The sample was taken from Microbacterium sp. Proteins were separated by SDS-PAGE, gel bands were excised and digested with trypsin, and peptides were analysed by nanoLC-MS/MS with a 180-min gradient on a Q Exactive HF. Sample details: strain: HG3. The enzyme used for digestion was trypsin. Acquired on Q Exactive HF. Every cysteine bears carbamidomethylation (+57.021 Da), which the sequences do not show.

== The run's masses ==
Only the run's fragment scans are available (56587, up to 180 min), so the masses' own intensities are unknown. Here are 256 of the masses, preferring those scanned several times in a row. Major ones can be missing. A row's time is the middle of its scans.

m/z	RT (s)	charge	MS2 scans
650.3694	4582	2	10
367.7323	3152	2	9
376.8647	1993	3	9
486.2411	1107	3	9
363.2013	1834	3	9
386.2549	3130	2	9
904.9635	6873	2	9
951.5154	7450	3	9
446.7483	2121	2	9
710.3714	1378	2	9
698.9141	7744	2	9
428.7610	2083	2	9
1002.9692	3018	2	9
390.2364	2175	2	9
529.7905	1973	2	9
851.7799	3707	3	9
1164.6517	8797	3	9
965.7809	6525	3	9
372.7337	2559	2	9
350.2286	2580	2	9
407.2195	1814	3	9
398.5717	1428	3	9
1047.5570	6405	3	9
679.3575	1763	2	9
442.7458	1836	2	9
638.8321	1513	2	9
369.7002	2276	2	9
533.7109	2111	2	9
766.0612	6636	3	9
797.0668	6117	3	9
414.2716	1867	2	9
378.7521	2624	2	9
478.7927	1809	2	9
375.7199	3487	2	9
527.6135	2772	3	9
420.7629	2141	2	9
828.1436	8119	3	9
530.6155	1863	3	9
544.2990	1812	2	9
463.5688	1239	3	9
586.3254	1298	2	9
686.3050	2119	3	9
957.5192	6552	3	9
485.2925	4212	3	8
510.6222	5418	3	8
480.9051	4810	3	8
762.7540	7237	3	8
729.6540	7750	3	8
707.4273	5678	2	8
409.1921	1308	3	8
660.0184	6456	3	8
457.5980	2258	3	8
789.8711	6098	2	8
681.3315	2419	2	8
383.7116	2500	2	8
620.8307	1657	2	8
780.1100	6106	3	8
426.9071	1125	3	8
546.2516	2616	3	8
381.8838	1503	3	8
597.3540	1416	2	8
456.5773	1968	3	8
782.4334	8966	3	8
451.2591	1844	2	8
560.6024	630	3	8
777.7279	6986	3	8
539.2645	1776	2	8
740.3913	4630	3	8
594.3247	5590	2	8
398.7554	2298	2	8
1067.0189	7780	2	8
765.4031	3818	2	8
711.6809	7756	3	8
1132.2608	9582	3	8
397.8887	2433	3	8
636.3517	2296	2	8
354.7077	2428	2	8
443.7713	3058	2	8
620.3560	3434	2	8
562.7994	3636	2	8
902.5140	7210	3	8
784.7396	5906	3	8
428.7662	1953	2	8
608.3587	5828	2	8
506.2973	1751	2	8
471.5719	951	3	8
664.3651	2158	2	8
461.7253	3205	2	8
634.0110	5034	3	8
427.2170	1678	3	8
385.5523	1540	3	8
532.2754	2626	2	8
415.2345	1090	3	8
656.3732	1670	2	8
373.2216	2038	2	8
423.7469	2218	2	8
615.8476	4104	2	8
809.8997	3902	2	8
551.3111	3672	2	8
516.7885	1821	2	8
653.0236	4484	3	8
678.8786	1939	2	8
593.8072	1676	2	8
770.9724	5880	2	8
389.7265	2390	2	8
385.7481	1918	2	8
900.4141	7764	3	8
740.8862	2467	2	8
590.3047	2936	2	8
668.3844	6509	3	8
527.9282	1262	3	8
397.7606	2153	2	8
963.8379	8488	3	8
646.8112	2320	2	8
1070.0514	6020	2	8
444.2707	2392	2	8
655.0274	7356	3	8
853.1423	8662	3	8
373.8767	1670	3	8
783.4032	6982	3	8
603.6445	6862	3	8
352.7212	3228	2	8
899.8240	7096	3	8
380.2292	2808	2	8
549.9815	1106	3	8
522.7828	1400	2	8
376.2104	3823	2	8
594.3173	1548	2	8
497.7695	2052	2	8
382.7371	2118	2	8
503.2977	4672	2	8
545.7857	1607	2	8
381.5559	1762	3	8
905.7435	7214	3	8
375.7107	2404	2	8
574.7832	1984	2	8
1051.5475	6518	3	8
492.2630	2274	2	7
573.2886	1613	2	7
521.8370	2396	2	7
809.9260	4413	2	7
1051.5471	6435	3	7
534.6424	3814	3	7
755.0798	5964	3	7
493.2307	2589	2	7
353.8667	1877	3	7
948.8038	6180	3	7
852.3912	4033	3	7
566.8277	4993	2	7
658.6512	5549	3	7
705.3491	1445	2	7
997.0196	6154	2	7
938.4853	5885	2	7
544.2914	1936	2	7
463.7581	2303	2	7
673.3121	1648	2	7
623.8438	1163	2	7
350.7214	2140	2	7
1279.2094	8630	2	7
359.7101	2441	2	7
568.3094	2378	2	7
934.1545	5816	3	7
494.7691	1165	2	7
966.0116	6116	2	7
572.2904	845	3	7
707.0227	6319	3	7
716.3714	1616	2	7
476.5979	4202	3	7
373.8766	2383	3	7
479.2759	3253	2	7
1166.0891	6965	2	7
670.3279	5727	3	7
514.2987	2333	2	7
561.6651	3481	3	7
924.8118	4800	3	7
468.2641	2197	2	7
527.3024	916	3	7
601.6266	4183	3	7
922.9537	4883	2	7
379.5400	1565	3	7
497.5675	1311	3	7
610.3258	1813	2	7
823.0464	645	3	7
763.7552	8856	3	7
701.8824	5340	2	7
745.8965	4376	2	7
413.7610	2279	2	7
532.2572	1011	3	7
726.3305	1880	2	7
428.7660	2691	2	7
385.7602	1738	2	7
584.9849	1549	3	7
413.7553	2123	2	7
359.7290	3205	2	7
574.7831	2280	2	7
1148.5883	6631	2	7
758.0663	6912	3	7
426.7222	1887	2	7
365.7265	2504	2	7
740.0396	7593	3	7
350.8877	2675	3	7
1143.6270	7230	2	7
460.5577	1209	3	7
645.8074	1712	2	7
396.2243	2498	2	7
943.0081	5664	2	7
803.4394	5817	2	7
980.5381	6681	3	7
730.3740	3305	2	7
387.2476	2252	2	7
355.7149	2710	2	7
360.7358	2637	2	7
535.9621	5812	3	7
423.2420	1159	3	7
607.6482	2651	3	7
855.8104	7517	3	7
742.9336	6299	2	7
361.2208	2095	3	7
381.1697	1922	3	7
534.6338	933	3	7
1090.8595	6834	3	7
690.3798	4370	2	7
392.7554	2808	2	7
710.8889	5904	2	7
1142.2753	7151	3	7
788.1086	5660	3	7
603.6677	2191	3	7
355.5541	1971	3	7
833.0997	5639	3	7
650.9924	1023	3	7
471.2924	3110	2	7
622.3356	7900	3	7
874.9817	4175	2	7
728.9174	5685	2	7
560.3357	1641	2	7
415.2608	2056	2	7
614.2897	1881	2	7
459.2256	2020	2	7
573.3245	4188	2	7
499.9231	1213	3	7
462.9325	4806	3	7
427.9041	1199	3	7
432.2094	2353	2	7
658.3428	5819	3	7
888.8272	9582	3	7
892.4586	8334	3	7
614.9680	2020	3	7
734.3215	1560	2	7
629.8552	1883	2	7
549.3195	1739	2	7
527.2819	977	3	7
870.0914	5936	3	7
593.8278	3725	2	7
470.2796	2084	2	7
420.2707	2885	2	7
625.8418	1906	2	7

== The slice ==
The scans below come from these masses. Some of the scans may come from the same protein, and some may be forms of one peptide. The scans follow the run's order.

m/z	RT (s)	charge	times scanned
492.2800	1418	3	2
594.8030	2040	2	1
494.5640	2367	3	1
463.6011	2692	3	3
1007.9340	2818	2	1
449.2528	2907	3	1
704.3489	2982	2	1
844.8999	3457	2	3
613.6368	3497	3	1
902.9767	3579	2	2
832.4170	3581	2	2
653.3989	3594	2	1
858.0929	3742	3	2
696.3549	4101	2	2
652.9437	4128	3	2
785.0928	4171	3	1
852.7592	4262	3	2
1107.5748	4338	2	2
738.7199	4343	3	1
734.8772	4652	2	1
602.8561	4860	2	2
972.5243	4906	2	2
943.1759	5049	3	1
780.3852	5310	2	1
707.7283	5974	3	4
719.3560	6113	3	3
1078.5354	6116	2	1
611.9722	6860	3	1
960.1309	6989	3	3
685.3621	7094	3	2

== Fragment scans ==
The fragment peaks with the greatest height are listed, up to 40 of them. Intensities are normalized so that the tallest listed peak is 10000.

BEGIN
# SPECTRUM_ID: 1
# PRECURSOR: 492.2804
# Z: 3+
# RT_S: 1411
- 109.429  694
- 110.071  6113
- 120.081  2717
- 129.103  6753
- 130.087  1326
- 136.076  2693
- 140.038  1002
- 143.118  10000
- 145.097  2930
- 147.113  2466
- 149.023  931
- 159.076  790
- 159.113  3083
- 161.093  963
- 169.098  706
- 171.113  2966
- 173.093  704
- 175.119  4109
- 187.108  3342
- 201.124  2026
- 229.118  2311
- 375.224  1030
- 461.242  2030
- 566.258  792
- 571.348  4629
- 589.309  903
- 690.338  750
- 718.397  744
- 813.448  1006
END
Plausible peptides: unknown

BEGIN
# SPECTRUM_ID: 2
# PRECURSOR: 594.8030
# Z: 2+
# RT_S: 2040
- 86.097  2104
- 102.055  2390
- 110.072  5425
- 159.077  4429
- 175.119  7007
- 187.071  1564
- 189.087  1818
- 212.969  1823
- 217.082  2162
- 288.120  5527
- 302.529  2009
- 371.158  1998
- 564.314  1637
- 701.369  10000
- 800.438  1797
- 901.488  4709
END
Plausible peptides:
1) TGETVHLFER	0.99
From: Pyruvate carboxylase (F6W70_10440, A0AAD3X5Q4, Microbacterium maritypicum)
Identified fragments: y5 at 701.37 | y1 at 175.12 | b3 at 288.12 | H immonium at 110.07 | y7 at 901.49 | b2 at 159.08 | E immonium at 102.06 | L/I immonium at 86.10 | b4-H2O at 371.16 | y6 at 800.44 | y4 at 564.31 | int. GE at 187.07

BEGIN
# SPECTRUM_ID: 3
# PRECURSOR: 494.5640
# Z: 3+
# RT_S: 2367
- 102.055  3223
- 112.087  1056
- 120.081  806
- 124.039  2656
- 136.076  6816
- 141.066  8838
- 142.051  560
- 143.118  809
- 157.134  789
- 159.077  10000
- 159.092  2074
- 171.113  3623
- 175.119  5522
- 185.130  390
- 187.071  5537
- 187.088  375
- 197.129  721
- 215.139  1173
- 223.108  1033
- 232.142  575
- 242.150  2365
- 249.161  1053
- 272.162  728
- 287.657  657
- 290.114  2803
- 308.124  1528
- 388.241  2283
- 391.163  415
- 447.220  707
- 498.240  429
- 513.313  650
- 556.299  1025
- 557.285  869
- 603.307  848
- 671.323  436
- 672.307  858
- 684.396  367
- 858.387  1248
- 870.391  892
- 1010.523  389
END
Plausible peptides:
1) GEGSYLWDADGRR	0.90
From: Acetylornithine aminotransferase (argD, A0A4Y4B7L6, Microbacterium maritypicum)
Identified fragments: a2 at 159.08 | Y immonium at 136.08 | b2 at 187.07 | y1 at 175.12 | E immonium at 102.06 | int. GSY-H2O at 290.11 | y3 at 388.24 | W immonium at 159.09 | int. GSY at 308.12 | y7-NH3 at 858.39 | R-NH3 immonium at 112.09 | y5-H2O at 556.30 | y5-NH3 at 557.29 | y6-NH3 at 672.31 | y5++ at 287.66 | y6-H2O at 671.32

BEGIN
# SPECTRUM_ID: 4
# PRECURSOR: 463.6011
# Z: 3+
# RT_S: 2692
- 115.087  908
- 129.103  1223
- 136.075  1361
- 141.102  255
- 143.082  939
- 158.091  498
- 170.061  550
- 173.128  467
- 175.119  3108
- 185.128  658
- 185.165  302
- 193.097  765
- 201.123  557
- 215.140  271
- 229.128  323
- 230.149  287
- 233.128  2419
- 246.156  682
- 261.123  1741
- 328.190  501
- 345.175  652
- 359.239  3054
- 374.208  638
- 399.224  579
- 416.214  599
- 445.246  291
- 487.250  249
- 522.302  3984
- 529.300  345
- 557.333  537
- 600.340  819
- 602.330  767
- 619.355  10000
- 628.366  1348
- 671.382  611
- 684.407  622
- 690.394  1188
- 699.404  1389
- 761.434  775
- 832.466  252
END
Plausible peptides:
1) TKDLVAAAPYLAR	0.98
From: Pyruvate carboxylase (F6W70_10440, A0AAD3X5Q4, Microbacterium maritypicum)
Identified fragments: y5 at 619.36 | y4 at 522.30 | y1 at 175.12 | y3 at 359.24 | int. PY-CO at 233.13 | int. PY at 261.12 | b7 at 699.40 | Y immonium at 136.08 | b6 at 628.37 | y6 at 690.39 | int. AA at 143.08 | int. AA-CO at 115.09 | y7 at 761.43 | y5-NH3 at 602.33 | y2 at 246.16 | int. LA at 185.13 | b3 at 345.18 | int. PYL at 374.21 | int. DLVA at 399.22 | b5 at 557.33 | y1-NH3 at 158.09 | y2-NH3 at 229.13 | int. APYL at 445.25 | b2 at 230.15 | y8 at 832.47

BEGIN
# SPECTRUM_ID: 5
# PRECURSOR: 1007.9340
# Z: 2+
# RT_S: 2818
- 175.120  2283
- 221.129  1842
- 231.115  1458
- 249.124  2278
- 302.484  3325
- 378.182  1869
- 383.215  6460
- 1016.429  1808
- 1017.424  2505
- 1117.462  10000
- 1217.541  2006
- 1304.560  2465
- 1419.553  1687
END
Plausible peptides:
1) FTFSNDSVTMDASGGDHAR	0.90
Identified fragments: y11 at 1117.46 | y3 at 383.22 | y1 at 175.12 | b2 at 249.12 | b3-H2O at 378.18 | a2 at 221.13 | y10 at 1016.43 | b2-H2O at 231.12

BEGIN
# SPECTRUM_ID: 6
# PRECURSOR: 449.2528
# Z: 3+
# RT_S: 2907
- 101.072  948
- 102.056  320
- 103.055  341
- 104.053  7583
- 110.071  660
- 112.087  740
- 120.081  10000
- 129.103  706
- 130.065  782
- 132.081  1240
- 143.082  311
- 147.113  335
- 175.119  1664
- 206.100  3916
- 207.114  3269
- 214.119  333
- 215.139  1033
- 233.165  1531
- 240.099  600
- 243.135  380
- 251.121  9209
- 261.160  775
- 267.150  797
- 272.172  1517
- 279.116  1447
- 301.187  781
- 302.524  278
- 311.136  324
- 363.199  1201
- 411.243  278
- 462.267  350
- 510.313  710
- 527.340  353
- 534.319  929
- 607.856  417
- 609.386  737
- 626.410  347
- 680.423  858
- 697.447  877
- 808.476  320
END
Plausible peptides:
1) MFLEQAVVRPR	0.99
From: Pyruvate carboxylase (F6W70_10440, A0AAD3X5Q4, Microbacterium maritypicum)
Identified fragments: F immonium at 120.08 | a2 at 251.12 | M immonium at 104.05 | y1 at 175.12 | int. FL-CO at 233.17 | y2 at 272.17 | b2 at 279.12 | int. LE-CO at 215.14 | Q immonium at 101.07 | y9++ at 534.32 | y6 at 697.45 | y6-NH3 at 680.42 | int. FL at 261.16 | R-NH3 immonium at 112.09 | y5-NH3 at 609.39 | y4-NH3 at 510.31 | y10++ at 607.86 | int. LE at 243.14 | y4 at 527.34 | y5 at 626.41 | E immonium at 102.06 | y7-NH3 at 808.48 | y3-NH3 at 411.24

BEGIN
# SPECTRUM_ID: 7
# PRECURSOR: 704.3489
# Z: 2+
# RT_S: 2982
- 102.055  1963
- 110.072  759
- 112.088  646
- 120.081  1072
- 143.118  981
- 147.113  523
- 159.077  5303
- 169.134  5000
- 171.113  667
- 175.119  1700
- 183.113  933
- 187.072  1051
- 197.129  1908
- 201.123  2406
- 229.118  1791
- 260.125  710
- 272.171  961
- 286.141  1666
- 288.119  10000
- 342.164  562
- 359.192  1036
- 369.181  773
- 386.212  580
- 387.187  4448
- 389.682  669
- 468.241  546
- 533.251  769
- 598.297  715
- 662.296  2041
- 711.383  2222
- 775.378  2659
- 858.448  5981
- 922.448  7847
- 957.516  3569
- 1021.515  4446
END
Plausible peptides:
1) TGEVVFIEM[+15.9949]NPR	0.99
From: Pyruvate carboxylase (F6W70_10440, A0AAD3X5Q4, Microbacterium maritypicum)
Identified fragments: b3 at 288.12 | y7 at 922.45 | y7-CH4SO at 858.45 | b2 at 159.08 | b4 at 387.19 | y8 at 1021.52 | y8-CH4SO at 957.52 | y6 at 775.38 | int. EV-CO at 201.12 | y6-CH4SO at 711.38 | y5 at 662.30 | E immonium at 102.06 | int. EV at 229.12 | y1 at 175.12 | int. GEV at 286.14 | F immonium at 120.08 | int. GE at 187.07 | a4 at 359.19 | y2 at 272.17 | b4-H2O at 369.18 | y4 at 533.25 | y5-CH4SO at 598.30 | a3 at 260.13 | R-NH3 immonium at 112.09 | y3 at 386.21 | b5-H2O at 468.24

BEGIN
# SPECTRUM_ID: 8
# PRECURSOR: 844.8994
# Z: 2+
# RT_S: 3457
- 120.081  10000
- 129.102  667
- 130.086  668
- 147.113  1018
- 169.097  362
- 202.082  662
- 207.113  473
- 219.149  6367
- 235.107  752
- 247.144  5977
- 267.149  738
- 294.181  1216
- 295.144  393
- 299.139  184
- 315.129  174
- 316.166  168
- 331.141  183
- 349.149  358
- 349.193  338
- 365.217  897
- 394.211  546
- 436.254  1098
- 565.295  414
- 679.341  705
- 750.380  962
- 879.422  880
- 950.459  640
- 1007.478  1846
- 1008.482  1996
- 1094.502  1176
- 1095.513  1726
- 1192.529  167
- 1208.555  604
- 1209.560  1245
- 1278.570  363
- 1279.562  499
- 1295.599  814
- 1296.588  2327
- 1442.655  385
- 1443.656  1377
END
Plausible peptides:
1) VFFSNSGAEANEAAFK	0.99
From: Acetylornithine aminotransferase (argD, A0A4Y4B7L6, Microbacterium maritypicum)
Identified fragments: F immonium at 120.08 | a2 at 219.15 | b2 at 247.14 | y10 M+1 at 1008.48 | y10 at 1007.48 | y2 at 294.18 | y11 at 1094.50 | y4 at 436.25 | y1 at 147.11 | y7 at 750.38 | y3 at 365.22 | y8 at 879.42 | y13 at 1295.60 | int. FS at 235.11 | int. FF-CO at 267.15 | y6 at 679.34 | y1-NH3 at 130.09 | y1-H2O at 129.10 | int. SN at 202.08 | y9 at 950.46 | y12 at 1208.56 | b3 at 394.21 | y13-NH3 M+1 at 1279.56 | int. FS-CO at 207.11 | y5 at 565.30 | int. FF at 295.14 | y14 at 1442.66 | y13-NH3 at 1278.57 | int. FSN at 349.15 | int. FSN-H2O at 331.14 | int. EAN at 315.13

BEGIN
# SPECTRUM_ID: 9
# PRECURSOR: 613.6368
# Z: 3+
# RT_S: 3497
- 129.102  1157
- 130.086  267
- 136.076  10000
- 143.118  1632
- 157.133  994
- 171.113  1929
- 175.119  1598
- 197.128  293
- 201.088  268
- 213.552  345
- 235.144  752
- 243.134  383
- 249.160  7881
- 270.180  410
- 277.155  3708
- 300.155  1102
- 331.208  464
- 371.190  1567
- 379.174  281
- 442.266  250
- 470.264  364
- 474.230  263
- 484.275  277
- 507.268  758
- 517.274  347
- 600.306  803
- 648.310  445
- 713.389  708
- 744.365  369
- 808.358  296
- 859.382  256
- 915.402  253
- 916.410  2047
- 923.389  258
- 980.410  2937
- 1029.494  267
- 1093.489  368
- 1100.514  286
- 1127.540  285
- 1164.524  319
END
Plausible peptides:
1) LYVGLEAIGDADDKGM[+15.9949]R	0.99
From: Pyruvate carboxylase (F6W70_10440, A0AAD3X5Q4, Microbacterium maritypicum)
Identified fragments: Y immonium at 136.08 | a2 at 249.16 | b2 at 277.16 | y9 at 980.41 | y9-CH4SO at 916.41 | int. GL at 171.11 | int. GL-CO at 143.12 | y1 at 175.12 | int. GLEA at 371.19 | int. GLE at 300.16 | y4 at 507.27 | int. VGL at 270.18 | int. LE at 243.13 | y7-CH4SO at 744.37 | y10 at 1093.49 | y11 at 1164.52 | y7 at 808.36 | y3 at 379.17 | int. EA at 201.09 | y10-CH4SO at 1029.49 | y8 at 923.39 | y8-CH4SO at 859.38

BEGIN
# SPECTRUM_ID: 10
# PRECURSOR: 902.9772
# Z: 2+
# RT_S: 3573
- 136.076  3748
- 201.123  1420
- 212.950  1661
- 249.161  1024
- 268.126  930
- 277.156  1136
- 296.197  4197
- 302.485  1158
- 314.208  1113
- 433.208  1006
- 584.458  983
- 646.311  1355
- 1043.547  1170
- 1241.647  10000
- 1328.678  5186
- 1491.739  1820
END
Plausible peptides:
1) LSLYSPTGVQIQDQQK	0.90
Identified fragments: y11 at 1241.65 | y12 at 1328.68 | b3-H2O at 296.20 | Y immonium at 136.08 | y13 at 1491.74 | b2 at 201.12 | y5 at 646.31 | y9 at 1043.55 | int. LY at 277.16 | b3 at 314.21 | int. LY-CO at 249.16

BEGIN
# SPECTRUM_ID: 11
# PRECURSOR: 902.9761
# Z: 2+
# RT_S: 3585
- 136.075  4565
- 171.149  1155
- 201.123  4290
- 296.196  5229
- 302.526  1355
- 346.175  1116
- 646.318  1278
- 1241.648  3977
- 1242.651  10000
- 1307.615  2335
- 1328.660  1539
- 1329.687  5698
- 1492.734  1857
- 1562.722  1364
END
The same precursor as scan 10 and at about the same time. Shared peaks include scan 10's b2, y5, y11 and y12.
Plausible peptides:
1) LSLYSPTGVQIQDQQK	0.90
Identified fragments: b3-H2O at 296.20 | Y immonium at 136.08 | b2 at 201.12 | y11 at 1241.65 | y12 at 1328.66 | y5 at 646.32

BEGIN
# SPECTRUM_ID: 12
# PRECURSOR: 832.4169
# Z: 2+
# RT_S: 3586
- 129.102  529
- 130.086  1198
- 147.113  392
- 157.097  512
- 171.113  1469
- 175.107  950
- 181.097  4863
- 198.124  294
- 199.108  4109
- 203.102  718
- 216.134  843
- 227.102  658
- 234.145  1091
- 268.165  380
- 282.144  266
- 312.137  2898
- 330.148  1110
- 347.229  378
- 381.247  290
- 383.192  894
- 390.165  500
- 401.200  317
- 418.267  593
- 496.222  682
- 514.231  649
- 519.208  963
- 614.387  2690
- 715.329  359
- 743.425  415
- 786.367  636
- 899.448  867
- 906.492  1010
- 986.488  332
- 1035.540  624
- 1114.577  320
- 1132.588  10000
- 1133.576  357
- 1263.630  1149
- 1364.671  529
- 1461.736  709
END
Plausible peptides:
1) TTPTMPEYEPVALSK	0.99
From: SDR family NAD(P)-dependent oxidoreductase (F6W70_08195, A0AAD4A0A2, Microbacterium maritypicum)
Identified fragments: y10 at 1132.59 | int. TP-H2O at 181.10 | int. TP at 199.11 | int. PTM-H2O at 312.14 | y6 at 614.39 | int. VA at 171.11 | y1-NH3 at 130.09 | y11 at 1263.63 | int. PTM at 330.15 | y2 at 234.15 | y8 at 906.49 | int. PEYE at 519.21 | a2 at 175.11 | b4-H2O at 383.19 | y2-H2O at 216.13 | b2 at 203.10 | y13 at 1461.74 | int. PE at 227.10 | b5-H2O at 514.23 | y9 at 1035.54 | y4 at 418.27 | y12 at 1364.67 | y1-H2O at 129.10 | int. PEY at 390.17 | y7 at 743.43 | y1 at 147.11 | int. PVA at 268.17 | y3 at 347.23 | int. PEYEPV at 715.33 | y10-H2O at 1114.58 | b4 at 401.20 | int. PVAL at 381.25 | b3-H2O at 282.14

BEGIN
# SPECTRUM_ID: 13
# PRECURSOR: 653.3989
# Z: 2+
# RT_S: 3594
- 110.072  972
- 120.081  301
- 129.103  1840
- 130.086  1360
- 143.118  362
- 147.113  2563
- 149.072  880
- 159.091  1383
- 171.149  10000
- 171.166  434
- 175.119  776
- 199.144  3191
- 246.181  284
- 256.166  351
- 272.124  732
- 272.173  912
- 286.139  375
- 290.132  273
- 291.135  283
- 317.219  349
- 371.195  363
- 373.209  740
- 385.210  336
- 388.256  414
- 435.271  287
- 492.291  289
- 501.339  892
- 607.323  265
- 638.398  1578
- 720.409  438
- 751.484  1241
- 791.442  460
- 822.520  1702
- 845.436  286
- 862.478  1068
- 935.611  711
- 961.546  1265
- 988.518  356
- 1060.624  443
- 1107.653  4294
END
Plausible peptides:
1) VVGDLALHLAAVK	0.99
From: Pyruvate carboxylase (F6W70_10440, A0AAD3X5Q4, Microbacterium maritypicum)
Identified fragments: a2 at 171.15 | y11 at 1107.65 | b2 at 199.14 | y1 at 147.11 | y1-H2O at 129.10 | y8 at 822.52 | y6 at 638.40 | y1-NH3 at 130.09 | y7 at 751.48 | H immonium at 110.07 | y5 at 501.34 | int. VGD at 272.12 | y9 at 935.61 | b11 at 1060.62 | y4 at 388.26 | int. GDL at 286.14 | b4 at 371.20 | b3 at 256.17 | y3 at 317.22 | int. VGDL at 385.21 | int. LALH at 435.27 | y2 at 246.18

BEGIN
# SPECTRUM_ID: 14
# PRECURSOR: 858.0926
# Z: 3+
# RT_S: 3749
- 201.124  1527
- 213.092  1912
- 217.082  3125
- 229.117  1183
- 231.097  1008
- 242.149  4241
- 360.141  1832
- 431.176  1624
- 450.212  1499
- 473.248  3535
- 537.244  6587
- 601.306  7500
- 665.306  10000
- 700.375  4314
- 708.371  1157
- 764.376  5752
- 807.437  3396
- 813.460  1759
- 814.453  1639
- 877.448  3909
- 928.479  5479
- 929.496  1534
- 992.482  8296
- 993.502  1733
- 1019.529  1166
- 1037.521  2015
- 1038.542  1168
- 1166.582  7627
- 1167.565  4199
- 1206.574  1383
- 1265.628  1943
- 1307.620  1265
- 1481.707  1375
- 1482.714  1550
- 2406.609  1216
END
Plausible peptides:
1) IQVEHTVTEEVTDVDLVQSQM[+15.9949]R	0.99
From: Pyruvate carboxylase (F6W70_10440, A0AAD3X5Q4, Microbacterium maritypicum)
Identified fragments: y5 at 665.31 | y8 at 992.48 | b10 at 1166.58 | y5-CH4SO at 601.31 | y4 at 537.24 | y6 at 764.38 | y8-CH4SO at 928.48 | y6-CH4SO at 700.38 | b2 at 242.15 | y7 at 877.45 | y4-CH4SO at 473.25 | b7 at 807.44 | int. TD at 217.08 | b9 at 1037.52 | b11 at 1265.63 | int. TEE at 360.14 | y7-CH4SO at 813.46 | int. TDVD at 431.18 | b13 M+1 at 1482.71 | int. TV at 201.12 | y3 at 450.21 | y10 at 1206.57 | b13 at 1481.71 | y11 at 1307.62 | int. VE at 229.12 | b9-H2O at 1019.53 | b6 at 708.37 | int. TE at 231.10

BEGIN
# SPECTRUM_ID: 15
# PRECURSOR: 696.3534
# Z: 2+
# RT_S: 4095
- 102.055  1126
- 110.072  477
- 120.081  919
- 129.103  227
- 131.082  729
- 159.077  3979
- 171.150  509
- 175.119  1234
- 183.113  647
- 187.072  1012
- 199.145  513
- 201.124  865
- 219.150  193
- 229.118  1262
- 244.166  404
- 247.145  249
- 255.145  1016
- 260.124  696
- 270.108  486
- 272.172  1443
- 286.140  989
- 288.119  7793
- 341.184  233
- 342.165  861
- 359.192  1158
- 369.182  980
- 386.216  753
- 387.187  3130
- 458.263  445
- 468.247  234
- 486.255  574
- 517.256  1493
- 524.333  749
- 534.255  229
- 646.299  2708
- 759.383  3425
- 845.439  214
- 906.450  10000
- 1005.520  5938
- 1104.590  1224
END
Relative to scan 7, this peptide measures about 15.99 Da lighter. The peaks in common include scan 7's b2, b3, b4, y1, y2 and y3. Moved by the same mass: that scan's y4 to 517.26, y5 to 646.30, y6 to 759.38, y7 to 906.45, y8 to 1005.52.
Plausible peptides:
1) TGEVVFIEMNPR	0.99
From: Pyruvate carboxylase (F6W70_10440, A0AAD3X5Q4, Microbacterium maritypicum)
Identified fragments: y7 at 906.45 | b3 at 288.12 | y8 at 1005.52 | b2 at 159.08 | y6 at 759.38 | b4 at 387.19 | y5 at 646.30 | y4 at 517.26 | y2 at 272.17 | int. EV at 229.12 | y1 at 175.12 | y9 at 1104.59 | a4 at 359.19 | E immonium at 102.06 | y2-NH3 at 255.15 | int. GE at 187.07 | int. GEV at 286.14 | F immonium at 120.08 | int. EV-CO at 201.12 | y3 at 386.22 | a2 at 131.08 | a3 at 260.12 | b5 at 486.26 | int. VV at 199.15 | int. VV-CO at 171.15 | b3-H2O at 270.11 | a5 at 458.26 | int. VF at 247.15 | b5-H2O at 468.25 | int. VF-CO at 219.15

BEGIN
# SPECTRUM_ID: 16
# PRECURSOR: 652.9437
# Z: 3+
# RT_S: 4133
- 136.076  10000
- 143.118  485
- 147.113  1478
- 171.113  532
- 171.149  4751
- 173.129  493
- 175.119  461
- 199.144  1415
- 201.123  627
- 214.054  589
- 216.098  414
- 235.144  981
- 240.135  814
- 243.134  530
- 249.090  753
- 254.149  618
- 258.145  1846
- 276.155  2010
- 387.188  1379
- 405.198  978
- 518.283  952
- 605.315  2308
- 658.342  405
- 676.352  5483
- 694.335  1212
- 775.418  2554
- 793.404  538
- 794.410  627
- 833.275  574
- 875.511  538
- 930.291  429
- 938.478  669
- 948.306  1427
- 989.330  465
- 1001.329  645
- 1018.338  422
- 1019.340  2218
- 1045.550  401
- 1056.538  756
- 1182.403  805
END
Plausible peptides: no peptide assigned

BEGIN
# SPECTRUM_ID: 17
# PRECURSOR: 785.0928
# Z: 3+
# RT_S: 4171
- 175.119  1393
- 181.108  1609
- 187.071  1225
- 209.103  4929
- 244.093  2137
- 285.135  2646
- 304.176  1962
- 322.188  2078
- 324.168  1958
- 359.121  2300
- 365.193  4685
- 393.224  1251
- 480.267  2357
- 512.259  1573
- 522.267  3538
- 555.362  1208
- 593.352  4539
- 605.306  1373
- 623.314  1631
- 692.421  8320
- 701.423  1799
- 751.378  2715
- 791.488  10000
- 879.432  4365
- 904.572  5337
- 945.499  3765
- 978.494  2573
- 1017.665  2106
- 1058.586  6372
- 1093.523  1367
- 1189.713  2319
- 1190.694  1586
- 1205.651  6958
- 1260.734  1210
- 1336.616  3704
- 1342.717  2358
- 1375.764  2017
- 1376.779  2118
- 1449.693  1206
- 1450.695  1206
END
Plausible peptides:
1) HAIAETQQVDAGDLLVVIRPAH	0.99
From: Pyruvate carboxylase (F6W70_10440, A0AAD3X5Q4, Microbacterium maritypicum)
Identified fragments: y7 at 791.49 | y6 at 692.42 | y8 at 904.57 | b2 at 209.10 | y5 at 593.35 | b8 at 879.43 | b13 at 1336.62 | b5 at 522.27 | b7 at 751.38 | b9 at 978.49 | y4 at 480.27 | y11 at 1189.71 | int. DAGD at 359.12 | int. DAG at 244.09 | y13 M+1 at 1376.78 | y9 at 1017.67 | b3 at 322.19 | y13 at 1375.76 | b3-H2O at 304.18 | y3 at 324.17 | b6 at 623.31 | a2 at 181.11 | b6-H2O at 605.31 | b10 at 1093.52 | b4 at 393.22 | int. DA at 187.07 | y12 at 1260.73 | b14 at 1449.69 | b14 M+1 at 1450.70

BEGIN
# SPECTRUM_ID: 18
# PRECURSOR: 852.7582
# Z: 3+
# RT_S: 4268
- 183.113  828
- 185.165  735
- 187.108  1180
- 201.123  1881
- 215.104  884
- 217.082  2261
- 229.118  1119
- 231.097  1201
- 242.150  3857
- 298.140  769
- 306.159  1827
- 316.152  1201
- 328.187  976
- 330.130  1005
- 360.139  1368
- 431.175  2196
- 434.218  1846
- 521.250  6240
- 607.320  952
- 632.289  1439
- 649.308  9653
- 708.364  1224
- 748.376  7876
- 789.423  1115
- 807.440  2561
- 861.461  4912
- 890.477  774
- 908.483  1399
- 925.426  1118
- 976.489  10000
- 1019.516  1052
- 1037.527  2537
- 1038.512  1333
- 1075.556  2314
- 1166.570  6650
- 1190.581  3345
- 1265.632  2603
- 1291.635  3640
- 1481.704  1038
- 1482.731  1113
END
Relative to scan 14, this peptide measures about 16.00 Da lighter. Recurring here: that scan's b2, b6, b7, b9, b10, b11 and b13. Shifted by that mass: scan 14's y3 to 434.22, y4 to 521.25, y5 to 649.31, y6 to 748.38, y7 to 861.46.
Plausible peptides:
1) IQVEHTVTEEVTDVDLVQSQMR	0.99
From: Pyruvate carboxylase (F6W70_10440, A0AAD3X5Q4, Microbacterium maritypicum)
Identified fragments: y8 at 976.49 | y5 at 649.31 | y6 at 748.38 | b10 at 1166.57 | y4 at 521.25 | y7 at 861.46 | b2 at 242.15 | y11 at 1291.64 | y10 at 1190.58 | b11 at 1265.63 | b7 at 807.44 | b9 at 1037.53 | y9 at 1075.56 | int. TD at 217.08 | int. TDVD at 431.18 | int. TV at 201.12 | y3 at 434.22 | y2 at 306.16 | b8 at 908.48 | int. TEE at 360.14 | b6 at 708.36 | int. TE at 231.10 | y5-H2O++ at 316.15 | int. DV-CO at 187.11 | int. VE at 229.12 | b7-H2O at 789.42 | b9-H2O at 1019.52 | b13 at 1481.70 | int. DVD at 330.13 | int. VDL at 328.19 | b5 at 607.32 | int. DV at 215.10 | int. TV-H2O at 183.11 | b8-H2O at 890.48

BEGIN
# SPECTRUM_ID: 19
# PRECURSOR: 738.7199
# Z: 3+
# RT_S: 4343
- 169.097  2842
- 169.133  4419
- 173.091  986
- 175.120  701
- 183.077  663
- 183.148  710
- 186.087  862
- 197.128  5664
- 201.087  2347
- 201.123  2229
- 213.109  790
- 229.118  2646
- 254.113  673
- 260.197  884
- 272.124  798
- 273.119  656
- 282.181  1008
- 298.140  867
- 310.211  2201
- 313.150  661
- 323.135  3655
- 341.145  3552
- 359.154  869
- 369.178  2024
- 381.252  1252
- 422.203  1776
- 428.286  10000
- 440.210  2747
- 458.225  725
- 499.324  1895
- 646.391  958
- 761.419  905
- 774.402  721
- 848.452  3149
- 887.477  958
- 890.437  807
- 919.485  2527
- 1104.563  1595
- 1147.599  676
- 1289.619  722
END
Plausible peptides:
1) EAASVPVIASGGAGQASDFAPAIK	0.99
Identified fragments: y4 at 428.29 | int. VP at 197.13 | int. VP-CO at 169.13 | b4-H2O at 341.15 | y8 at 848.45 | int. AP at 169.10 | b5-H2O at 440.21 | y9 at 919.49 | b2 at 201.09 | int. PVI at 310.21 | y5 at 499.32 | y11 at 1104.56 | int. PVIA at 381.25 | int. PAI at 282.18 | a2 at 173.09 | y6 at 646.39 | y7 at 761.42 | y2 at 260.20 | b4 at 359.15 | int. GQ at 186.09 | b3 at 272.12 | b5 at 458.23 | b3-H2O at 254.11 | b2-H2O at 183.08 | int. ASGG at 273.12

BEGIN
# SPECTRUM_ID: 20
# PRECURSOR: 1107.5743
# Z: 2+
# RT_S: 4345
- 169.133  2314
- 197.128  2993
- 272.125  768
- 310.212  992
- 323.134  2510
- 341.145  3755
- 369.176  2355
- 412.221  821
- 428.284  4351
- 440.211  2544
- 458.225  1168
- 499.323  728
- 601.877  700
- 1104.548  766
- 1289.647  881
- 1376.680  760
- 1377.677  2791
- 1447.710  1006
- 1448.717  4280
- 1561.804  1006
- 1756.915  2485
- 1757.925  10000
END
The same neutral mass as scan 19, in a different charge state and at about the same time. Shared peaks include that scan's b3, b5, y4, y5 and y11.
Plausible peptides:
1) EAASVPVIASGGAGQASDFAPAIK	0.90
Identified fragments: y4 at 428.28 | b4-H2O at 341.15 | b5-H2O at 440.21 | y19 at 1756.92 | b5 at 458.23 | y16 at 1447.71 | int. PVI at 310.21 | y14 at 1289.65 | b3 at 272.13 | y11 at 1104.55 | y15 at 1376.68 | y5 at 499.32

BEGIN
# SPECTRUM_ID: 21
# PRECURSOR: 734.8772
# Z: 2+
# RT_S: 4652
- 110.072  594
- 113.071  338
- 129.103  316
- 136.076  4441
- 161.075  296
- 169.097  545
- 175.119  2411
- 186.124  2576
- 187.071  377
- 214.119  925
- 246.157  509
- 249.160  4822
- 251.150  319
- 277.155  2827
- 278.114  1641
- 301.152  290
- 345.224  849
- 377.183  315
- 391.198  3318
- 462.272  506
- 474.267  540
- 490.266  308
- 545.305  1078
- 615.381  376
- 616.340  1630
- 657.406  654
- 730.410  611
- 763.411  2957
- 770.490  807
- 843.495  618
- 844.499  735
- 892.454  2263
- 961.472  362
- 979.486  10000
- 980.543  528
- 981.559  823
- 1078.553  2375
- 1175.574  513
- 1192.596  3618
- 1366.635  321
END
Plausible peptides:
1) LYNVSEFAAEVAR	0.99
From: a variant or close relative of SDR family NAD(P)-dependent oxidoreductase (F6W70_08195, A0AAD4A0A2, Microbacterium maritypicum)
Identified fragments: y9 at 979.49 | a2 at 249.16 | Y immonium at 136.08 | y11 at 1192.60 | b3 at 391.20 | y7 at 763.41 | b2 at 277.16 | int. NV-CO at 186.12 | y1 at 175.12 | y10 at 1078.55 | y8 at 892.45 | int. YN at 278.11 | y6 at 616.34 | y5 at 545.31 | int. NV at 214.12 | y3 at 345.22 | y4 at 474.27 | y11-NH3 at 1175.57 | y2 at 246.16 | a4 at 462.27 | y9-H2O at 961.47 | int. YNV at 377.18 | b4 at 490.27 | int. NVS at 301.15

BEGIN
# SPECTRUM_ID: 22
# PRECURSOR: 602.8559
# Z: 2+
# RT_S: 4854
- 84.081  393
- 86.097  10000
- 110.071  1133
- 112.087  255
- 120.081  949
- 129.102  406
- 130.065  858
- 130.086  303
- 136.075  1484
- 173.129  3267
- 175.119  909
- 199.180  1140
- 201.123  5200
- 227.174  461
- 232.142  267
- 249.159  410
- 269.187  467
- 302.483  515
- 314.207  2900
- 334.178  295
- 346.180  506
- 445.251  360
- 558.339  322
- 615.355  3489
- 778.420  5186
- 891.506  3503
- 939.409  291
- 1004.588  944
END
Plausible peptides:
1) SLILYGLVNGR	0.70
2) SLLLYGLVNGR	0.30
The sequence fits with Ile and with Leu.
From: PLP-dependent cysteine synthase family protein (NMQ05_16115, A0ACD4B5K6, Microbacterium maritypicum)
Identified fragments (best match): L/I immonium at 86.10 | b2 at 201.12 | y7 at 778.42 | y8 at 891.51 | y6 at 615.36 | a2 at 173.13 | b3 at 314.21 | Y immonium at 136.08 | int. LI-CO at 199.18 | y9 at 1004.59 | y1 at 175.12 | y3 at 346.18 | int. LI at 227.17 | y4 at 445.25 | y5 at 558.34 | int. LYG at 334.18 | y2 at 232.14 | R-NH3 immonium at 112.09

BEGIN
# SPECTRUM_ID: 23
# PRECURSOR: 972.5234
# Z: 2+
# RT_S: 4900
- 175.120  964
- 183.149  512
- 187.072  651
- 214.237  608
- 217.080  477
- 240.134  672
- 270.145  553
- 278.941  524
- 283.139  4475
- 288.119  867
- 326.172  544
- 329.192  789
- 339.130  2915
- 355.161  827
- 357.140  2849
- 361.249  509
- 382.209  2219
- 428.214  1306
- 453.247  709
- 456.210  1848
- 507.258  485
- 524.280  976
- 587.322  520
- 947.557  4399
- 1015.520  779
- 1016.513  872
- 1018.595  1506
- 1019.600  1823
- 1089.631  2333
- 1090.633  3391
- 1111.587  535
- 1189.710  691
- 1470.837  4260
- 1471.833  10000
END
Plausible peptides:
1) ADTSVPGQVAAPFSGVVTLK	0.90
From: Pyruvate carboxylase (F6W70_10440, A0AAD3X5Q4, Microbacterium maritypicum)
Identified fragments: int. PGQ at 283.14 | y9 at 947.56 | y15 at 1470.84 | b4-H2O at 357.14 | y11 at 1089.63 | int. VPGQ at 382.21 | b5-H2O at 456.21 | y10 M+1 at 1019.60 | y10 at 1018.60 | int. PGQVAA at 524.28 | b3 at 288.12 | int. PGQVA at 453.25 | int. AAP at 240.13 | b2 at 187.07 | int. PFSGVV at 587.32 | y3 at 361.25

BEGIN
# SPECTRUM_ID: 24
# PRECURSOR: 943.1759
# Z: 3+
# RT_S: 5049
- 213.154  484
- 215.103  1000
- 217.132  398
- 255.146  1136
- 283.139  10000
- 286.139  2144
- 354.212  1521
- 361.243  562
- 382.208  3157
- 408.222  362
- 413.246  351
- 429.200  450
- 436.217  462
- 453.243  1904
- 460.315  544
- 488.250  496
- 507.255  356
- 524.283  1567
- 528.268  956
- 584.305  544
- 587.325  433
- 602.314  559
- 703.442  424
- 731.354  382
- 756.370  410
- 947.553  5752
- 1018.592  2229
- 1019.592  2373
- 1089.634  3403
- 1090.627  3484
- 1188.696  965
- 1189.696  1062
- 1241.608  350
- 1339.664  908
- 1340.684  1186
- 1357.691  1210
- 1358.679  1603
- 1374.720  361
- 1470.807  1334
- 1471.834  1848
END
Plausible peptides:
1) VDALEVEKADTSVPGQVAAPFSGVVTLK	0.45
2) VDAIEVEKADTSVPGQVAAPFSGVVTLK	0.45
The sequence fits with Ile and with Leu.
From: Pyruvate carboxylase (F6W70_10440, A0AAD3X5Q4, Microbacterium maritypicum)
Identified fragments (best match): int. PGQ at 283.14 | y9 at 947.55 | y11 at 1089.63 | int. VPGQ at 382.21 | y10 M+1 at 1019.59 | y10 at 1018.59 | b3 at 286.14 | int. PGQVA at 453.24 | int. PGQVAA at 524.28 | y15 at 1470.81 | b13 at 1357.69 | b13-NH3 at 1340.68 | y12 M+1 at 1189.70 | b2 at 215.10 | y12 at 1188.70 | b5 at 528.27 | b13-H2O at 1339.66 | y3 at 361.24 | y4 at 460.32 | int. PFSGV at 488.25 | int. DALE at 429.20 | y7 at 703.44 | b7 at 756.37 | b12-NH3 at 1241.61

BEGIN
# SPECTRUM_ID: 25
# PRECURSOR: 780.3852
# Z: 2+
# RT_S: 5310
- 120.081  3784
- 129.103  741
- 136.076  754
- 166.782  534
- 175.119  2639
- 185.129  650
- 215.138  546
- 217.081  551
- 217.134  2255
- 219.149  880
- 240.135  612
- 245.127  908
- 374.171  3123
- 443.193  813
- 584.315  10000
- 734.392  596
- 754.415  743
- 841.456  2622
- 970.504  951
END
Plausible peptides:
1) [-17.0265]-QYAPFESGLPGPTGR	0.90
From: Pyruvate carboxylase (F6W70_10440, A0AAD3X5Q4, Microbacterium maritypicum)
Identified fragments: y6 at 584.32 | F immonium at 120.08 | int. PFE at 374.17 | y1 at 175.12 | y9 at 841.46 | int. PF-CO at 217.13 | y10 at 970.50 | int. PF at 245.13 | b4 at 443.19 | Y immonium at 136.08 | y8 at 754.42 | int. ES at 217.08

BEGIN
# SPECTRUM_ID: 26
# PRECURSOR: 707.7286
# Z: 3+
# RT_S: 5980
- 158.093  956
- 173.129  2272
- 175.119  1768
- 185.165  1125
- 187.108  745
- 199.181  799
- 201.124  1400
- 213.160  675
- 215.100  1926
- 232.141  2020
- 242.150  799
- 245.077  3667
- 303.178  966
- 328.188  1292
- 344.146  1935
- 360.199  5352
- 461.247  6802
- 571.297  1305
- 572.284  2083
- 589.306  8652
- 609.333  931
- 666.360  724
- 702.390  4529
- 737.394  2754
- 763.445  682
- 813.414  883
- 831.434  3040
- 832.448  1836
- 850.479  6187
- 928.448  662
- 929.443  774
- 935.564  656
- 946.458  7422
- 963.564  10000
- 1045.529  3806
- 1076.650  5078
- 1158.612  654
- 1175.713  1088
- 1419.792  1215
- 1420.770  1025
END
Plausible peptides:
1) SLSLAHGALLIVDEIQTGAGR	0.99
From: Acetylornithine aminotransferase (argD, A0A4Y4B7L6, Microbacterium maritypicum)
Identified fragments: b10 at 963.56 | y6 at 589.31 | y9 at 946.46 | y5 at 461.25 | b9 at 850.48 | y4 at 360.20 | b11 at 1076.65 | y7 at 702.39 | y10 at 1045.53 | int. DE at 245.08 | y8 at 831.43 | b8 at 737.39 | a2 at 173.13 | y6-NH3 at 572.28 | y2 at 232.14 | int. VDE at 344.15 | y1 at 175.12 | b2 at 201.12 | y6-H2O at 571.30 | int. IVD at 328.19 | b14 at 1419.79 | int. IV-CO at 185.17 | b12 at 1175.71 | y3 at 303.18 | y1-NH3 at 158.09 | b6 at 609.33 | int. IQ at 242.15 | y9-H2O M+1 at 929.44 | b7 at 666.36 | int. IV at 213.16 | y9-H2O at 928.45 | a10 at 935.56 | y11 at 1158.61

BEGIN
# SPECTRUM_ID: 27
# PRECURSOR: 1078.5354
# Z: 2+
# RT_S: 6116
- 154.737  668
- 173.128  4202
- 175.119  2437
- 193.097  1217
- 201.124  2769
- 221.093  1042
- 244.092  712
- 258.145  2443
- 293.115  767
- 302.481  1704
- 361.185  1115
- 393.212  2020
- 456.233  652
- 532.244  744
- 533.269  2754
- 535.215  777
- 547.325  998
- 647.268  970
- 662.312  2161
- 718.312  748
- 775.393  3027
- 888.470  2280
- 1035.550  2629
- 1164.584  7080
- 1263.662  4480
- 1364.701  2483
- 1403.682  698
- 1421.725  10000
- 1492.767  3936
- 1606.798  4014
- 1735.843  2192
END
Plausible peptides:
1) SIGYENAGTVEFLLETAGER	0.90
From: Pyruvate carboxylase (F6W70_10440, A0AAD3X5Q4, Microbacterium maritypicum)
Identified fragments: y13 at 1421.73 | y10 at 1164.58 | y11 at 1263.66 | a2 at 173.13 | y15 at 1606.80 | y14 at 1492.77 | y7 at 775.39 | b2 at 201.12 | y5 at 533.27 | y9 at 1035.55 | y12 at 1364.70 | b3 at 258.15 | y1 at 175.12 | y8 at 888.47 | y16 at 1735.84 | y6 at 662.31 | int. GY-CO at 193.10 | y3 at 361.19 | int. GY at 221.09 | b6-NH3 at 647.27 | int. YE at 293.12 | b7-NH3 at 718.31 | b5-H2O at 532.24 | int. EN at 244.09

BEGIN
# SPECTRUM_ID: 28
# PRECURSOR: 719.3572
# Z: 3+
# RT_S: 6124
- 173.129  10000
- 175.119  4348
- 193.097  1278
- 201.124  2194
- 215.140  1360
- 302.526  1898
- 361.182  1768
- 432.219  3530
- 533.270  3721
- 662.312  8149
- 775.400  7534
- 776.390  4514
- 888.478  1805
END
The same neutral mass as scan 27, at another charge and at about the same time. Recurring here: scan 27's b2, y1, y3, y5, y6, y7 and y8.
Plausible peptides:
1) SIGYENAGTVEFLLETAGER	0.90
From: Pyruvate carboxylase (F6W70_10440, A0AAD3X5Q4, Microbacterium maritypicum)
Identified fragments: a2 at 173.13 | y6 at 662.31 | y7 at 775.40 | y1 at 175.12 | y5 at 533.27 | y4 at 432.22 | b2 at 201.12 | y8 at 888.48 | y3 at 361.18

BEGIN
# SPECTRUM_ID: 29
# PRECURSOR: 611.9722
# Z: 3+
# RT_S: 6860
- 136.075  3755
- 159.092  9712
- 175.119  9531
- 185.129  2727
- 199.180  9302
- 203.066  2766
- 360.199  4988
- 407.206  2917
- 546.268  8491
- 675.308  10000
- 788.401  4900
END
Plausible peptides:
1) SDWTSTAIALLEADANR	0.90
From: PLP-dependent cysteine synthase family protein (NMQ05_16115, A0ACD4B5K6, Microbacterium maritypicum)
Identified fragments: y6 at 675.31 | W immonium at 159.09 | y1 at 175.12 | y5 at 546.27 | y3 at 360.20 | y7 at 788.40 | b2 at 203.07 | int. AI at 185.13

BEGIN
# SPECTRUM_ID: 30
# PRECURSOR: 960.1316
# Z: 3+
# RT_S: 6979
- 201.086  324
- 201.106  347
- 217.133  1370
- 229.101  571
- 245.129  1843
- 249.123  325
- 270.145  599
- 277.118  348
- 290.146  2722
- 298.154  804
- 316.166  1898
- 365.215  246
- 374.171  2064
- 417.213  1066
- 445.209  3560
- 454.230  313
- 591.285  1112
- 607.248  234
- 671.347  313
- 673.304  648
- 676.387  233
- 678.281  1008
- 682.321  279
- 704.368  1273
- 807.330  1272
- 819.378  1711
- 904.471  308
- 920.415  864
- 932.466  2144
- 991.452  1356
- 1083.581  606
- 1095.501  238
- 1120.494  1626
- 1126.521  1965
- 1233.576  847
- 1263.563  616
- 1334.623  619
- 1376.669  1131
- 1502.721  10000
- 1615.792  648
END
Plausible peptides:
1) APFEPMPAGVEHIPATIEALEAAMDDR	0.99
From: Acetylornithine aminotransferase (argD, A0A4Y4B7L6, Microbacterium maritypicum)
Identified fragments: y14 at 1502.72 | b4 at 445.21 | y2 at 290.15 | int. PFE at 374.17 | b11 at 1126.52 | b3 at 316.17 | int. PF at 245.13 | y10 at 1120.49 | int. PF-CO at 217.13 | y9 at 991.45 | y7 at 807.33 | b13 at 1376.67 | int. PAGVEH at 591.29 | a4 at 417.21 | y6 at 678.28 | y8 at 920.42 | y11 at 1233.58 | b3-H2O at 298.15 | b6 at 673.30 | y15 at 1615.79 | y12 at 1334.62 | int. PAT at 270.15 | int. PM at 229.10 | int. FE at 277.12 | int. PM-CO at 201.11 | int. FE-CO at 249.12 | int. EA at 201.09 | int. PAGVE at 454.23 | y5 at 607.25

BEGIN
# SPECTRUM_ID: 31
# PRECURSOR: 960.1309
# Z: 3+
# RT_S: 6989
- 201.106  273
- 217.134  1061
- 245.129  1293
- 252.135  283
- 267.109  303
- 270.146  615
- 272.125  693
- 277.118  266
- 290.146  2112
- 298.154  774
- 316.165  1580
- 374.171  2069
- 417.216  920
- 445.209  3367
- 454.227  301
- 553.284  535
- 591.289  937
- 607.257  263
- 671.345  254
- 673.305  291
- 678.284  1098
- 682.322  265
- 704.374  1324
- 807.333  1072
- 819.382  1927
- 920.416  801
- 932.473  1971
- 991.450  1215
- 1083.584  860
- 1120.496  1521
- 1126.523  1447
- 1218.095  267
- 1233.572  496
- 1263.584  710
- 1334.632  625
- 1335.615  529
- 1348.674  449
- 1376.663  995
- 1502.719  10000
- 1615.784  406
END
Same precursor as scan 30 and at about the same time. Recurring here: scan 30's y7, y8, y9, y10, y11, y12, y14 and y15.
Plausible peptides:
1) APFEPMPAGVEHIPATIEALEAAMDDR	0.99
From: Acetylornithine aminotransferase (argD, A0A4Y4B7L6, Microbacterium maritypicum)
Identified fragments: y14 at 1502.72 | b4 at 445.21 | y2 at 290.15 | int. PFE at 374.17 | b3 at 316.17 | y10 at 1120.50 | b11 at 1126.52 | int. PF at 245.13 | y9 at 991.45 | y6 at 678.28 | y7 at 807.33 | int. PF-CO at 217.13 | b13 at 1376.66 | int. PAGVEH at 591.29 | a4 at 417.22 | y8 at 920.42 | b3-H2O at 298.15 | b12 at 1263.58 | int. EAA at 272.13 | y12 at 1334.63 | int. PAT at 270.15 | int. PMPAGV at 553.28 | y11 at 1233.57 | a13 at 1348.67 | y15 at 1615.78 | int. EH at 267.11 | int. PAGVE at 454.23 | b6 at 673.31 | int. PAT-H2O at 252.14 | int. FE at 277.12 | y5 at 607.26

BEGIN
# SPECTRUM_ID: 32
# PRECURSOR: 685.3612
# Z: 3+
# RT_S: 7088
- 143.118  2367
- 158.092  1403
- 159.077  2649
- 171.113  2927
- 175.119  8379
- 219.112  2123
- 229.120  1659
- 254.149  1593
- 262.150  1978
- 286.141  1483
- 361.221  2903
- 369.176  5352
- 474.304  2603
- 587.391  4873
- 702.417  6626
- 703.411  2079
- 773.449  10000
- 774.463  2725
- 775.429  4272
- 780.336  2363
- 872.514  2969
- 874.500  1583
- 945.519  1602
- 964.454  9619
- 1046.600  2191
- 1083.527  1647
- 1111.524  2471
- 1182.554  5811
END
Plausible peptides:
1) YVDRMDLAFAVADLIVSR	0.99
Identified fragments: y7 at 773.45 | b8 at 964.45 | y1 at 175.12 | y6 at 702.42 | b10 at 1182.55 | y5 at 587.39 | y8 at 872.51 | int. AV at 171.11 | y3 at 361.22 | y4 at 474.30 | b9 at 1111.52 | int. AV-CO at 143.12 | b6 at 780.34 | int. AF at 219.11 | y2 at 262.15 | int. DL at 229.12 | a9 at 1083.53 | int. VAD at 286.14 | y1-NH3 at 158.09

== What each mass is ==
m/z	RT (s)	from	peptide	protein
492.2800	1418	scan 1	unassigned	-
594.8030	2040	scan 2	TGETVHLFER	Pyruvate carboxylase (A0AAD3X5Q4)
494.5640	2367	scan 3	GEGSYLWDADGRR	argD
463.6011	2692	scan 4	TKDLVAAAPYLAR	Pyruvate carboxylase (A0AAD3X5Q4)
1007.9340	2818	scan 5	FTFSNDSVTMDASGGDHAR	-
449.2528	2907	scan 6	MFLEQAVVRPR	Pyruvate carboxylase (A0AAD3X5Q4)
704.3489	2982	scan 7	TGEVVFIEM[+15.9949]NPR	Pyruvate carboxylase (A0AAD3X5Q4)
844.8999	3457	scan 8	VFFSNSGAEANEAAFK	argD
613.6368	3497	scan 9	LYVGLEAIGDADDKGM[+15.9949]R	Pyruvate carboxylase (A0AAD3X5Q4)
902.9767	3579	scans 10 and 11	LSLYSPTGVQIQDQQK	-
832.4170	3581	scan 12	TTPTMPEYEPVALSK	SDR family NAD(P)-dependent oxidoreductase (A0AAD4A0A2)
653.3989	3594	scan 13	VVGDLALHLAAVK	Pyruvate carboxylase (A0AAD3X5Q4)
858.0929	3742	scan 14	IQVEHTVTEEVTDVDLVQSQM[+15.9949]R	Pyruvate carboxylase (A0AAD3X5Q4)
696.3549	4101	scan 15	TGEVVFIEMNPR	Pyruvate carboxylase (A0AAD3X5Q4)
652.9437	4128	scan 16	unassigned	-
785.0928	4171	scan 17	HAIAETQQVDAGDLLVVIRPAH	Pyruvate carboxylase (A0AAD3X5Q4)
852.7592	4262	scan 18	IQVEHTVTEEVTDVDLVQSQMR	Pyruvate carboxylase (A0AAD3X5Q4)
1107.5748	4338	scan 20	EAASVPVIASGGAGQASDFAPAIK	-
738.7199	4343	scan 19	EAASVPVIASGGAGQASDFAPAIK	-
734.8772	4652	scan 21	LYNVSEFAAEVAR	a variant or close relative of SDR family NAD(P)-dependent oxidoreductase (A0AAD4A0A2)
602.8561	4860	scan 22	SLILYGLVNGR (I or L uncertain)	PLP-dependent cysteine synthase family protein (A0ACD4B5K6)
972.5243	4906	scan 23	ADTSVPGQVAAPFSGVVTLK	Pyruvate carboxylase (A0AAD3X5Q4)
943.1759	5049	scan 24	VDALEVEKADTSVPGQVAAPFSGVVTLK (I or L uncertain)	Pyruvate carboxylase (A0AAD3X5Q4)
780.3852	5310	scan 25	[-17.0265]-QYAPFESGLPGPTGR	Pyruvate carboxylase (A0AAD3X5Q4)
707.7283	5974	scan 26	SLSLAHGALLIVDEIQTGAGR	argD
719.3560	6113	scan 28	SIGYENAGTVEFLLETAGER	Pyruvate carboxylase (A0AAD3X5Q4)
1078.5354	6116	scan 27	SIGYENAGTVEFLLETAGER	Pyruvate carboxylase (A0AAD3X5Q4)
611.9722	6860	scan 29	SDWTSTAIALLEADANR	PLP-dependent cysteine synthase family protein (A0ACD4B5K6)
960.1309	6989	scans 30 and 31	APFEPMPAGVEHIPATIEALEAAMDDR	argD
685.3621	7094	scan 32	YVDRMDLAFAVADLIVSR	-

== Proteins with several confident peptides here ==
- Scans 2, 4, 6, 7, 9, 13, 14, 15, 17, 18, 23, 24, 25, 27 and 28: 12 peptides of Pyruvate carboxylase (F6W70_10440, A0AAD3X5Q4, Microbacterium maritypicum). These scans cover residues 197-207, 218-227, 265-318, 550-562, 810-824, 877-889, 1013-1029, 1051-1078 and 1114-1135 of its 1135 residues.
- Scans 3, 8, 26, 30 and 31: 4 peptides of Acetylornithine aminotransferase (argD, A0A4Y4B7L6, Microbacterium maritypicum). These scans cover residues 26-38, 100-115, 153-179 and 207-227 of its 401 residues.
- Scans 12 and 21: 2 peptides of SDR family NAD(P)-dependent oxidoreductase (F6W70_08195, A0AAD4A0A2, Microbacterium maritypicum) or of its close relatives.
- Scans 22 and 29: 2 peptides of PLP-dependent cysteine synthase family protein (NMQ05_16115, A0ACD4B5K6, Microbacterium maritypicum). These scans cover residues 2-18 and 57-67 of its 352 residues.